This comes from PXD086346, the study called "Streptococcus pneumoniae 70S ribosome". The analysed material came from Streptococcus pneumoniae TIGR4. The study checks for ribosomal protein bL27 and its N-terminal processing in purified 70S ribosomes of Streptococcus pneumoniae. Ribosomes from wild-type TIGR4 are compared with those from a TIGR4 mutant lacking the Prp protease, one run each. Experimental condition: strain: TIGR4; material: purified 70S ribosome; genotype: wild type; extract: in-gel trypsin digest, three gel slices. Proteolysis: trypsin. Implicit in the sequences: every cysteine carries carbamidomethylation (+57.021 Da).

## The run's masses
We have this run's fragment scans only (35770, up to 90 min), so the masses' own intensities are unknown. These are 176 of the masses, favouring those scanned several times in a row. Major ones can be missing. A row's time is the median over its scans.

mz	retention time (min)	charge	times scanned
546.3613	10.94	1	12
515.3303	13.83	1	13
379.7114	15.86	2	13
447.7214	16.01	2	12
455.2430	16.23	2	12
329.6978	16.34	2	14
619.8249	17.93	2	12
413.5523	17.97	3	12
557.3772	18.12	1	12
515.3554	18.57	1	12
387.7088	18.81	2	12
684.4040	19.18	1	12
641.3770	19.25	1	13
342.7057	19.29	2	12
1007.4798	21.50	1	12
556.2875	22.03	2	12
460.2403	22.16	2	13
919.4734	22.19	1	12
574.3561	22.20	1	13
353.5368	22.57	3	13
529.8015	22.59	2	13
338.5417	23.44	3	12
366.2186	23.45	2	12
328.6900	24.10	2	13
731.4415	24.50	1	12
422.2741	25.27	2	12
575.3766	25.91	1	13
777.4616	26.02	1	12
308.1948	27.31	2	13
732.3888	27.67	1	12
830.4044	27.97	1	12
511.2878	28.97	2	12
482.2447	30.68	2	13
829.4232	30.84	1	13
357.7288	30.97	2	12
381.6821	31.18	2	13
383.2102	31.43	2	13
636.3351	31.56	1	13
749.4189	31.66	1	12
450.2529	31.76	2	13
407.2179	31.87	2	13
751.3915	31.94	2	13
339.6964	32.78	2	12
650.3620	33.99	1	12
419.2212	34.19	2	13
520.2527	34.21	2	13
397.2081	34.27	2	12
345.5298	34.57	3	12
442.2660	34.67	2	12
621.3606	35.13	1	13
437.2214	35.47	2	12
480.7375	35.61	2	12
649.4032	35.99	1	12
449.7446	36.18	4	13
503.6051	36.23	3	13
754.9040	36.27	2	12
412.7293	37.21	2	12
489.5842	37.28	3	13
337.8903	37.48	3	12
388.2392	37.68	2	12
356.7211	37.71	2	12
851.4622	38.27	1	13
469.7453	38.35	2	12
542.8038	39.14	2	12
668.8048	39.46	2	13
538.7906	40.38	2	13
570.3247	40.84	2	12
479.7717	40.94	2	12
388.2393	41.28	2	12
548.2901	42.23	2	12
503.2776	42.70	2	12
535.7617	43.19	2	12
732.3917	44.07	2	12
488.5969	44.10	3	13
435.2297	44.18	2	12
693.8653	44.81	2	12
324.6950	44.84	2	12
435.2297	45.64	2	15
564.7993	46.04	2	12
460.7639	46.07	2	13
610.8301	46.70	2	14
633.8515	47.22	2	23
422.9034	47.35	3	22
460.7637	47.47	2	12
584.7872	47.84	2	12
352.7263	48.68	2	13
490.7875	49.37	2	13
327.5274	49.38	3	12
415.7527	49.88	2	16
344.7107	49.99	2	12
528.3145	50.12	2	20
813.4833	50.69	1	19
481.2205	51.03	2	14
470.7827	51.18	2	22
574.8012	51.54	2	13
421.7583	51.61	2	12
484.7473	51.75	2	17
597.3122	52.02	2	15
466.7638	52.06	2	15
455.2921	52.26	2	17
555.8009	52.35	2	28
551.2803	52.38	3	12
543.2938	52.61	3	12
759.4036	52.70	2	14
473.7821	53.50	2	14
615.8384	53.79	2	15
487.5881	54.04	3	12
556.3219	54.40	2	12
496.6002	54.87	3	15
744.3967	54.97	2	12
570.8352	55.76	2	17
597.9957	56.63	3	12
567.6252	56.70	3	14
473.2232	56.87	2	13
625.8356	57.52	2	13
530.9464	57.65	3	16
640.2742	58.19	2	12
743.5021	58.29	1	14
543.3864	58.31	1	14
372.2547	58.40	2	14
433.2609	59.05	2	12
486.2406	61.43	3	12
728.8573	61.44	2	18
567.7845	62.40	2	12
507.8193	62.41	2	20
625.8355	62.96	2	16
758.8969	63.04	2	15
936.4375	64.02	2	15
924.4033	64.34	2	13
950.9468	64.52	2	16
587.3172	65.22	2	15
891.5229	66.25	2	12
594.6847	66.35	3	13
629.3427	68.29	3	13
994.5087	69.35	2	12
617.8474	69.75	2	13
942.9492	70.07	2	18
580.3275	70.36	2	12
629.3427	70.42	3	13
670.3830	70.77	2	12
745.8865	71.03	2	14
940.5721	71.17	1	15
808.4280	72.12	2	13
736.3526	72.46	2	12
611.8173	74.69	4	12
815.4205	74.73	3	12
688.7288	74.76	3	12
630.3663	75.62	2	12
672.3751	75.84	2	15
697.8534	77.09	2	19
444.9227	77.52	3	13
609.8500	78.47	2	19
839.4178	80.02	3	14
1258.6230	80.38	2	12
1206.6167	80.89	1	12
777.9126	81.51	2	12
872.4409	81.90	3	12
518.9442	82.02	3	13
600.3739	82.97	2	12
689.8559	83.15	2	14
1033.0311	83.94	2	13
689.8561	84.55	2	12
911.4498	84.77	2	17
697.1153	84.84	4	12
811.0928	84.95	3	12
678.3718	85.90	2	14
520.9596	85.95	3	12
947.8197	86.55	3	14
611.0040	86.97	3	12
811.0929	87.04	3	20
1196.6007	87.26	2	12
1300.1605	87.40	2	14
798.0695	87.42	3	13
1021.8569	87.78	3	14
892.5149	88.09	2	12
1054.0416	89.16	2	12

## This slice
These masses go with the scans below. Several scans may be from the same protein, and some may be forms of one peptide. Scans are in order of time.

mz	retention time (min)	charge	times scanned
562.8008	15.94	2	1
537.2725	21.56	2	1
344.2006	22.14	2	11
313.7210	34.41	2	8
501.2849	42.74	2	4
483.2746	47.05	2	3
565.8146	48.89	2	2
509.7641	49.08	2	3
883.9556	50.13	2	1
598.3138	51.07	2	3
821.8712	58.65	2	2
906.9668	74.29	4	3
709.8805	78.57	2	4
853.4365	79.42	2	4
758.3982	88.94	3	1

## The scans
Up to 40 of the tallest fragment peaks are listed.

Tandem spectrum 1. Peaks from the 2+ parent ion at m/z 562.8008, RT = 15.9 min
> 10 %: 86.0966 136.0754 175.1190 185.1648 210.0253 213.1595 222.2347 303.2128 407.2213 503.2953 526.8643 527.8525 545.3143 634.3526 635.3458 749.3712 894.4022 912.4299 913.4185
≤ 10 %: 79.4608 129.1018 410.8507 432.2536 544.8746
Proposed sequence: VLYDTTEKR
Estimated confidence: very strong
Protein: Cell wall surface anchor family protein (SP_0462, A0A0H2UNT6)
Matched peaks:
- 175.1190: y1
- 303.2128: y2
- 432.2536: y3
- 634.3526: y5
- 749.3712: y6
- 912.4299: y7
- 213.1595: b2
- 185.1648: a2
- 86.0966: immonium L/I
- 136.0754: immonium Y

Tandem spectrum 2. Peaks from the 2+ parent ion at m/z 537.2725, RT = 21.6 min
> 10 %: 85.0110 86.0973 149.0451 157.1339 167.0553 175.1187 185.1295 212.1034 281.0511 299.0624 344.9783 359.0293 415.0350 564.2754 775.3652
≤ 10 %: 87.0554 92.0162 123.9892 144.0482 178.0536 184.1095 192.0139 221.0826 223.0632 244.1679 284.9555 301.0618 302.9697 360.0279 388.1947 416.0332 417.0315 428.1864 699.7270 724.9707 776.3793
Proposed sequence: ALNPNPYER
Estimated confidence: very strong
Protein: Cell wall surface anchor family protein (SP_0462, A0A0H2UNT6)
Matched peaks:
- 175.1187: y1
- 564.2754: y4
- 775.3652: y6
- 388.1947: y6^2
- 185.1295: b2
- 157.1339: a2
- 86.0973: immonium L/I
- 87.0554: immonium N

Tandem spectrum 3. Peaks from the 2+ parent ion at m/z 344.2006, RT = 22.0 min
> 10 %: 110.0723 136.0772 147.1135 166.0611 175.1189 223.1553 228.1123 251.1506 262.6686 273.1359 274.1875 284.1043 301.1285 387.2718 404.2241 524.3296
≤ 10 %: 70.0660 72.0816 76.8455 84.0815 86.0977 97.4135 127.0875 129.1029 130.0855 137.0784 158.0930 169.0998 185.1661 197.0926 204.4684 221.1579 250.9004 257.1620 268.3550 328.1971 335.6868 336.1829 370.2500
Proposed sequence: unidentified

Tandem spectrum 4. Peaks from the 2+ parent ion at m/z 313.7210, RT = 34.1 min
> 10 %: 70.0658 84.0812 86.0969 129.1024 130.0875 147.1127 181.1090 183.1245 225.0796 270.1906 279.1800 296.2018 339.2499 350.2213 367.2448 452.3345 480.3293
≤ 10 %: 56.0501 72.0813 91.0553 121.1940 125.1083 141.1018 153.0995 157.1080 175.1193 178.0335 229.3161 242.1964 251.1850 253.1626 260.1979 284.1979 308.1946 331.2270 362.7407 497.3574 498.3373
Proposed sequence: unknown

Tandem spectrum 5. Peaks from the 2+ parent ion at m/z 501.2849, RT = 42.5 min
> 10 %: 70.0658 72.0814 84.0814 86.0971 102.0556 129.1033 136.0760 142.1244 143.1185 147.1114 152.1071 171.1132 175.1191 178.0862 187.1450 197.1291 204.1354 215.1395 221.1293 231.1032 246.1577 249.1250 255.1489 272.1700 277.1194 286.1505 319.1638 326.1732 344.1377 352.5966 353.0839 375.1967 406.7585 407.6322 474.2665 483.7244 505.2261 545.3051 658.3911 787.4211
Proposed sequence: LTELAVEAR
Estimated confidence: very strong
Protein: Aspartate--ammonia ligase (asnA, Q97NQ0)
Matched peaks:
- 175.1191: y1
- 246.1577: y2
- 375.1967: y3
- 474.2665: y4
- 545.3051: y5
- 658.3911: y6
- 787.4211: y7
- 215.1395: b2
- 197.1291: b2-18
- 326.1732: b3-18
- 187.1450: a2
- 143.1185: internal-AV-28
- 171.1132: internal-AV
- 72.0814: immonium V
- 86.0971: immonium L/I
- 102.0556: immonium E

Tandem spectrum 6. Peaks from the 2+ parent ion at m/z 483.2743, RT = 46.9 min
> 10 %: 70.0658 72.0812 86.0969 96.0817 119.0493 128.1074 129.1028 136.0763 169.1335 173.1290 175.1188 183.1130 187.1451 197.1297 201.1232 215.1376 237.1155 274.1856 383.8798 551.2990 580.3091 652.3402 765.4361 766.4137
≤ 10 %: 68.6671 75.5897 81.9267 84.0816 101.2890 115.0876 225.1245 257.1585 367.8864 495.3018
Proposed sequence: VTLTYNVR
Estimated confidence: very strong
Protein: Cell wall surface anchor family protein (SP_0462, A0A0H2UNT6)
Matched peaks:
- 175.1188: y1
- 274.1856: y2
- 551.2990: y4
- 652.3402: y5
- 765.4361: y6
- 201.1232: b2
- 257.1585: y2-17
- 183.1130: b2-18
- 173.1290: a2
- 187.1451: internal-TL-28
- 197.1297: internal-TL-18
- 215.1376: internal-TL
- 72.0812: immonium V
- 86.0969: immonium L/I
- 136.0763: immonium Y

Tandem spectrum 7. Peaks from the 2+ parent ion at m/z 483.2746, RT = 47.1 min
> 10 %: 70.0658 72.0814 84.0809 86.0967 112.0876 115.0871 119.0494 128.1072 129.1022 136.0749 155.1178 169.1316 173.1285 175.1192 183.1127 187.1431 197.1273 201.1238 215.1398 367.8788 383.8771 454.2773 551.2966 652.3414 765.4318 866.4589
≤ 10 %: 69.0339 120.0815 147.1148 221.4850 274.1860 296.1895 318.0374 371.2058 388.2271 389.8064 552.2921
The same precursor as scan 6 and at about the same time. The peaks in common include that scan's b2, y1, y2, y4, y5 and y6.
Proposed sequence: VTLTYNVR
Estimated confidence: very strong
Protein: Cell wall surface anchor family protein (SP_0462, A0A0H2UNT6)
Matched peaks:
- 175.1192: y1
- 274.1860: y2
- 388.2271: y3
- 551.2966: y4
- 652.3414: y5
- 765.4318: y6
- 866.4589: y7
- 201.1238: b2
- 371.2058: y3-17
- 183.1127: b2-18
- 173.1285: a2
- 187.1431: internal-TL-28
- 197.1273: internal-TL-18
- 215.1398: internal-TL
- 72.0814: immonium V
- 86.0967: immonium L/I
- 112.0876: immonium R-17
- 136.0749: immonium Y

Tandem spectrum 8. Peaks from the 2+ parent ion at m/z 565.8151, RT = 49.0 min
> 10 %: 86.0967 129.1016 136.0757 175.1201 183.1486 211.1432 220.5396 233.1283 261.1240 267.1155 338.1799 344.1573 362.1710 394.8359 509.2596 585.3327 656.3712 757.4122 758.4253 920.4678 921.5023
Proposed sequence: IPYTAPIAER
Estimated confidence: very strong
Protein: Sortase (SP_0467, A0A0H2UNU0)
Matched peaks:
- 175.1201: y1
- 585.3327: y5
- 656.3712: y6
- 757.4122: y7
- 920.4678: y8
- 211.1432: b2
- 183.1486: a2
- 233.1283: internal-PY-28
- 261.1240: internal-PY
- 344.1573: internal-PYT-18
- 362.1710: internal-PYT
- 86.0967: immonium L/I
- 136.0757: immonium Y

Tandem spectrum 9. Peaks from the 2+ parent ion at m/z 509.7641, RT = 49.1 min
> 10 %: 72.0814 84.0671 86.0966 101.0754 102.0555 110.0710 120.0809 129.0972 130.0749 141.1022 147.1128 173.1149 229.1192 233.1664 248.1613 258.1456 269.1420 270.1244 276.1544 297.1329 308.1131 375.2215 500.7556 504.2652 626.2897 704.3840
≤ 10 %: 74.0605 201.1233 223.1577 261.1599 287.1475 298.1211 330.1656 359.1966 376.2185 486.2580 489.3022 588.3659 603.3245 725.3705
Proposed sequence: QWTVEVEK
Estimated confidence: very strong
Protein: Cell wall surface anchor family protein (SP_0462, A0A0H2UNT6)
Matched peaks:
- 147.1128: y1
- 276.1544: y2
- 375.2215: y3
- 504.2652: y4
- 603.3245: y5
- 704.3840: y6
- 258.1456: y2-18
- 486.2580: y4-18
- 297.1329: b2-18
- 298.1211: b2-17
- 626.2897: b5-18
- 725.3705: b6-18
- 287.1475: a2
- 500.7556: prec-18^2
- 330.1656: internal-TVE
- 72.0814: immonium V
- 74.0605: immonium T
- 102.0555: immonium E

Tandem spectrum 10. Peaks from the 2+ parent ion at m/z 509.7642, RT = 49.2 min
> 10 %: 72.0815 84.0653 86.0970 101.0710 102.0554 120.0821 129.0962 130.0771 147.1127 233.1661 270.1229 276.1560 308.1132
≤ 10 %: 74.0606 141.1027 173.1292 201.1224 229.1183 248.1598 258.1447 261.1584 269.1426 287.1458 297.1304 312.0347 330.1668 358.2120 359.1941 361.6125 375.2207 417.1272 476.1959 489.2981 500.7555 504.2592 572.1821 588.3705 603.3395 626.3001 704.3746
Same precursor as scan 9 and at about the same time. Shared peaks include that scan's y1, y2, y3, y4, y5 and y6.
Proposed sequence: QWTVEVEK
Estimated confidence: very strong
Protein: Cell wall surface anchor family protein (SP_0462, A0A0H2UNT6)
Matched peaks:
- 147.1127: y1
- 276.1560: y2
- 375.2207: y3
- 504.2592: y4
- 603.3395: y5
- 704.3746: y6
- 258.1447: y2-18
- 297.1304: b2-18
- 626.3001: b5-18
- 101.0710: a1
- 287.1458: a2
- 500.7555: prec-18^2
- 330.1668: internal-TVE
- 72.0815: immonium V
- 74.0606: immonium T
- 102.0554: immonium E

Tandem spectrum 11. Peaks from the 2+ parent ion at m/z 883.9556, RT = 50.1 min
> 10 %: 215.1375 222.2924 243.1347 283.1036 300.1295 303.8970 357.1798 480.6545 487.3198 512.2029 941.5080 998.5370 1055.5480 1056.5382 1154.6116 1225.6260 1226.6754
Proposed sequence: LENGQAVGGPQNDGGLLK
Estimated confidence: strong
Protein: Cell wall surface anchor family protein (SP_0462, A0A0H2UNT6)
Matched peaks:
- 487.3198: y5
- 941.5080: y9
- 998.5370: y10
- 1055.5480: y11
- 1154.6116: y12
- 243.1347: b2
- 357.1798: b3
- 215.1375: a2
- 300.1295: internal-NGQ

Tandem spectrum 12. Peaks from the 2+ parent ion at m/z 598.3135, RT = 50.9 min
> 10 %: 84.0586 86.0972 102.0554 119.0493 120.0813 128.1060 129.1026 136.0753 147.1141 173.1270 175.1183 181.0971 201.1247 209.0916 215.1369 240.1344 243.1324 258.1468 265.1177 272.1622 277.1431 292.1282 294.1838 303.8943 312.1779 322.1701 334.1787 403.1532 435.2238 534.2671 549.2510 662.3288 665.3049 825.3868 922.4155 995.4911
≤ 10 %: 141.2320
Proposed sequence: VTGLYLGTDEK
Estimated confidence: very strong
Protein: Cell wall surface anchor family protein (SP_0462, A0A0H2UNT6)
Matched peaks:
- 147.1141: y1
- 549.2510: y5
- 662.3288: y6
- 825.3868: y7
- 995.4911: y9
- 201.1247: b2
- 258.1468: b3
- 129.1026: y1-18
- 240.1344: b3-18
- 173.1270: a2
- 272.1622: internal-TGL
- 334.1787: internal-GLY
- 435.2238: internal-TGLY
- 86.0972: immonium L/I
- 102.0554: immonium E
- 136.0753: immonium Y

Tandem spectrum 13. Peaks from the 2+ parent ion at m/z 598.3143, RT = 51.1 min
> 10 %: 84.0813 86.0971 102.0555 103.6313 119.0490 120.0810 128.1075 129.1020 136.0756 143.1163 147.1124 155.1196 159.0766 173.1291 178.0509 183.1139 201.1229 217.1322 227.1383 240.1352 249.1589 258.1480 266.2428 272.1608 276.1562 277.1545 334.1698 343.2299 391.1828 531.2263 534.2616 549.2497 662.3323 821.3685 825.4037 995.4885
The same precursor as scan 12 and at about the same time. Recurring here: that scan's b2, b3, y1, y5, y6, y7 and y9.
Proposed sequence: VTGLYLGTDEK
Estimated confidence: very strong
Protein: Cell wall surface anchor family protein (SP_0462, A0A0H2UNT6)
Matched peaks:
- 147.1124: y1
- 276.1562: y2
- 391.1828: y3
- 549.2497: y5
- 662.3323: y6
- 825.4037: y7
- 995.4885: y9
- 201.1229: b2
- 258.1480: b3
- 129.1020: y1-18
- 183.1139: b2-18
- 240.1352: b3-18
- 173.1291: a2
- 159.0766: internal-TG
- 249.1589: internal-LY-28
- 272.1608: internal-TGL
- 277.1545: internal-LY
- 84.0813: immonium K-17
- 86.0971: immonium L/I
- 102.0555: immonium E
- 136.0756: immonium Y

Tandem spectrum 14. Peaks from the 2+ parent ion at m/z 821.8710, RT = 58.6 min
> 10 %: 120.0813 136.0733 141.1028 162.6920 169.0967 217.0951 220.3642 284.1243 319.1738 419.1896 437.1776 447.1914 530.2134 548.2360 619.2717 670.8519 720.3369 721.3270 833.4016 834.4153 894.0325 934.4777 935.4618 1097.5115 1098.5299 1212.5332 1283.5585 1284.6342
Proposed sequence: FDPADYTLTANDGSR
Estimated confidence: very strong
Protein: Cell wall surface anchor family protein (SP_0462, A0A0H2UNT6)
Matched peaks:
- 548.2360: y5
- 619.2717: y6
- 833.4016: y8
- 1097.5115: y10
- 1212.5332: y11
- 1283.5585: y12
- 169.0967: internal-PA
- 120.0813: immonium F
- 136.0733: immonium Y

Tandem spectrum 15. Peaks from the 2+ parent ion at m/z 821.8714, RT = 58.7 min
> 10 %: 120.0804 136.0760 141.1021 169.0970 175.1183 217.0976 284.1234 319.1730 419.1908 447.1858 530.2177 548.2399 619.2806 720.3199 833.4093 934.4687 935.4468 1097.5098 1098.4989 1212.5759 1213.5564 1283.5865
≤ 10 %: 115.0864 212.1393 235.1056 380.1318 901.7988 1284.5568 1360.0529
Same precursor as scan 14 and at about the same time. The peaks in common include that scan's y5, y6, y8, y10 and y12.
Proposed sequence: FDPADYTLTANDGSR
Estimated confidence: very strong
Protein: Cell wall surface anchor family protein (SP_0462, A0A0H2UNT6)
Matched peaks:
- 175.1183: y1
- 319.1730: y3
- 548.2399: y5
- 619.2806: y6
- 720.3199: y7
- 833.4093: y8
- 934.4687: y9
- 1097.5098: y10
- 1283.5865: y12
- 235.1056: a2
- 141.1021: internal-PA-28
- 169.0970: internal-PA
- 284.1234: internal-DPA
- 447.1858: internal-PADY
- 120.0804: immonium F
- 136.0760: immonium Y

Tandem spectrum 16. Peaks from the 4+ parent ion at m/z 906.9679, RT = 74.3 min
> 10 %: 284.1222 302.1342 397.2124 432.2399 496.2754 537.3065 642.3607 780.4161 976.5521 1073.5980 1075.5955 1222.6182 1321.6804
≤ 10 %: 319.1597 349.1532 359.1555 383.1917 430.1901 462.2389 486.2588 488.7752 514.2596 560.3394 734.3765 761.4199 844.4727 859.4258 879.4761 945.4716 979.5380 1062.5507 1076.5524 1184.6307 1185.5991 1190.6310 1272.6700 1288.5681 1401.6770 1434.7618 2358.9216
Proposed sequence: TEAQTGEAIFSNIKPGTYTLTEAQPPVGYKPSTK
Estimated confidence: strong
Protein: Cell wall surface anchor family protein (SP_0462, A0A0H2UNT6)
Matched peaks:
- 432.2399: y4
- 560.3394: y5
- 780.4161: y7
- 879.4761: y8
- 976.5521: y9
- 488.7752: y9^2
- 1073.5980: y10
- 537.3065: y10^2
- 1272.6700: y12
- 302.1342: b3
- 430.1901: b4
- 1184.6307: y11-17
- 284.1222: b3-18
- 359.1555: internal-TGEA
- 642.3607: internal-PPVGYK

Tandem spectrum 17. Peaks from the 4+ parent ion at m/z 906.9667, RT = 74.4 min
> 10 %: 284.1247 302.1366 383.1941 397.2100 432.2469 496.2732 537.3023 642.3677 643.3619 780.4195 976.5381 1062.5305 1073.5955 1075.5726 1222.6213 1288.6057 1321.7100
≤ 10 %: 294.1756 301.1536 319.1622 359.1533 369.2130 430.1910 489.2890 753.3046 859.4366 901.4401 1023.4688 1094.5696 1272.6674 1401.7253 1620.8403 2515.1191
Same precursor as scan 16 and at about the same time. The peaks in common include that scan's b3, b4, y4, y7, y9, y10 and y10^2.
Proposed sequence: TEAQTGEAIFSNIKPGTYTLTEAQPPVGYKPSTK
Estimated confidence: weak
Protein: Cell wall surface anchor family protein (SP_0462, A0A0H2UNT6), if the peptide is right
Matched peaks:
- 432.2469: y4
- 780.4195: y7
- 976.5381: y9
- 1073.5955: y10
- 537.3023: y10^2
- 1401.7253: y13
- 302.1366: b3
- 430.1910: b4
- 901.4401: b9
- 284.1247: b3-18
- 359.1533: internal-TGEA

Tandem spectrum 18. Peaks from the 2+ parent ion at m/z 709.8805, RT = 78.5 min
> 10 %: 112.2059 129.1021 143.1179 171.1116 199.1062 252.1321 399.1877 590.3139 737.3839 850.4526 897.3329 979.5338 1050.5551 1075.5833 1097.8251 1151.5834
Proposed sequence: GLPTAELFSQLDK
Estimated confidence: very strong
Protein: Sortase (SP_0467, A0A0H2UNU0)
Matched peaks:
- 590.3139: y5
- 737.3839: y6
- 850.4526: y7
- 1050.5551: y9
- 1151.5834: y10
- 171.1116: b2
- 129.1021: y1-18
- 143.1179: a2
- 199.1062: internal-PT
- 399.1877: internal-PTAE

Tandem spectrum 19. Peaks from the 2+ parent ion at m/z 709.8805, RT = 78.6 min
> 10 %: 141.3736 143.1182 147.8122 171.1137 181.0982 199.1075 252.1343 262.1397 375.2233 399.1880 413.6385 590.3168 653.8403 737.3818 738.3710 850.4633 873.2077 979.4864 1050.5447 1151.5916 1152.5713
The same precursor as scan 18 and at about the same time. The peaks in common include scan 18's b2, y5, y6, y7, y9 and y10.
Proposed sequence: GLPTAELFSQLDK
Estimated confidence: very strong
Protein: Sortase (SP_0467, A0A0H2UNU0)
Matched peaks:
- 262.1397: y2
- 375.2233: y3
- 590.3168: y5
- 737.3818: y6
- 850.4633: y7
- 1050.5447: y9
- 1151.5916: y10
- 171.1137: b2
- 143.1182: a2
- 181.0982: internal-PT-18
- 199.1075: internal-PT
- 399.1880: internal-PTAE

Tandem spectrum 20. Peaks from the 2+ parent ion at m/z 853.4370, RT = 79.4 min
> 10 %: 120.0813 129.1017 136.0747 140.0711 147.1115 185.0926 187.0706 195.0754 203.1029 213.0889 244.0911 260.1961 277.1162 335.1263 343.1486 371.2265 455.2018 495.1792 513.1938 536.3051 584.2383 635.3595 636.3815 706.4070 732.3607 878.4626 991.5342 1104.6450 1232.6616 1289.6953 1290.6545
Proposed sequence: ETGEGGALLGDAVFELK
Estimated confidence: very strong
Protein: Cell wall surface anchor family protein (SP_0462, A0A0H2UNT6)
Matched peaks:
- 147.1115: y1
- 260.1961: y2
- 536.3051: y4
- 635.3595: y5
- 706.4070: y6
- 878.4626: y8
- 991.5342: y9
- 1104.6450: y10
- 1232.6616: y12
- 1289.6953: y13
- 129.1017: y1-18
- 371.2265: y3-18
- 213.0889: b2-18
- 513.1938: b6-18
- 584.2383: b7-18
- 203.1029: a2
- 187.0706: internal-GE
- 244.0911: internal-GEG
- 277.1162: internal-FE
- 120.0813: immonium F

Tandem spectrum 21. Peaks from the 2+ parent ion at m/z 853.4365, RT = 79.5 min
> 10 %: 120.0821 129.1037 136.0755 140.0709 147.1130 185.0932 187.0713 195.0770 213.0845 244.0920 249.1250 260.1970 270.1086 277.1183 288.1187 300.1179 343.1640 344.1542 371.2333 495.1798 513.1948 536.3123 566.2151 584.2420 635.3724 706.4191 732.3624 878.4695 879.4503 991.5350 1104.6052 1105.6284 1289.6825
The same precursor as scan 20 and at about the same time. The peaks in common include scan 20's y1, y2, y4, y5, y6, y8 and y9.
Proposed sequence: ETGEGGALLGDAVFELK
Estimated confidence: very strong
Protein: Cell wall surface anchor family protein (SP_0462, A0A0H2UNT6)
Matched peaks:
- 147.1130: y1
- 260.1970: y2
- 536.3123: y4
- 635.3724: y5
- 706.4191: y6
- 878.4695: y8
- 991.5350: y9
- 288.1187: b3
- 129.1037: y1-18
- 371.2333: y3-18
- 213.0845: b2-18
- 270.1086: b3-18
- 513.1948: b6-18
- 584.2420: b7-18
- 187.0713: internal-GE
- 244.0920: internal-GEG
- 249.1250: internal-FE-28
- 277.1183: internal-FE
- 343.1640: internal-GDAV
- 120.0821: immonium F

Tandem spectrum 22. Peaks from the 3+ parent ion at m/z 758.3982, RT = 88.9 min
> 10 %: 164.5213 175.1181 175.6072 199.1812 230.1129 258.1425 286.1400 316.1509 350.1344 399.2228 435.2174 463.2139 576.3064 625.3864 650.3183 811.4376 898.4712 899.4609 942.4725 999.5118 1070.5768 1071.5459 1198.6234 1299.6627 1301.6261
Proposed sequence: DGILLSDFITQATSGEHTIVR
Estimated confidence: very strong
Protein: Cell wall surface anchor family protein (SP_0462, A0A0H2UNT6)
Matched peaks:
- 175.1181: y1
- 625.3864: y5
- 811.4376: y7
- 898.4712: y8
- 999.5118: y9
- 1070.5768: y10
- 1198.6234: y11
- 1299.6627: y12
- 286.1400: b3
- 399.2228: b4
- 258.1425: a3
- 230.1129: internal-TQ
- 316.1509: internal-LSD
- 350.1344: internal-SDF

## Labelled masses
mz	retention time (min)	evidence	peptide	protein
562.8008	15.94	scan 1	VLYDTTEKR	Cell wall surface anchor family protein (A0A0H2UNT6)
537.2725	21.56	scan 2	ALNPNPYER	Cell wall surface anchor family protein (A0A0H2UNT6)
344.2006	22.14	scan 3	no label	-
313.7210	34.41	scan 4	no label	-
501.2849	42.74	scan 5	LTELAVEAR	asnA
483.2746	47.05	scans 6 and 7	VTLTYNVR	Cell wall surface anchor family protein (A0A0H2UNT6)
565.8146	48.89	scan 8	IPYTAPIAER	Sortase (A0A0H2UNU0)
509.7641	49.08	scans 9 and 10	QWTVEVEK	Cell wall surface anchor family protein (A0A0H2UNT6)
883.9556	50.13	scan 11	LENGQAVGGPQNDGGLLK	Cell wall surface anchor family protein (A0A0H2UNT6)
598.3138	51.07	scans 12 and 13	VTGLYLGTDEK	Cell wall surface anchor family protein (A0A0H2UNT6)
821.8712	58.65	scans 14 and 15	FDPADYTLTANDGSR	Cell wall surface anchor family protein (A0A0H2UNT6)
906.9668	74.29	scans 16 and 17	TEAQTGEAIFSNIKPGTYTLTEAQPPVGYKPSTK	Cell wall surface anchor family protein (A0A0H2UNT6)
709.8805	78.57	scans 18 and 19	GLPTAELFSQLDK	Sortase (A0A0H2UNU0)
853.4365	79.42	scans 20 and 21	ETGEGGALLGDAVFELK	Cell wall surface anchor family protein (A0A0H2UNT6)
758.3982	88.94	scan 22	DGILLSDFITQATSGEHTIVR	Cell wall surface anchor family protein (A0A0H2UNT6)

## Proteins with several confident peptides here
- Scans 1, 2, 6, 7, 9, 10, 11, 12, 13, 14, 15, 16, 20, 21 and 22: 10 peptides of Cell wall surface anchor family protein (SP_0462, A0A0H2UNT6). These scans cover residues 54-70, 82-123, 174-182, 422-442, 616-648, 652-660 and 663-681 of its 893 residues. Scan 17 may belong here too.
- Scans 8, 18 and 19: 2 peptides of Sortase (SP_0467, A0A0H2UNU0). These scans cover residues 125-137 and 202-211 of its 261 residues.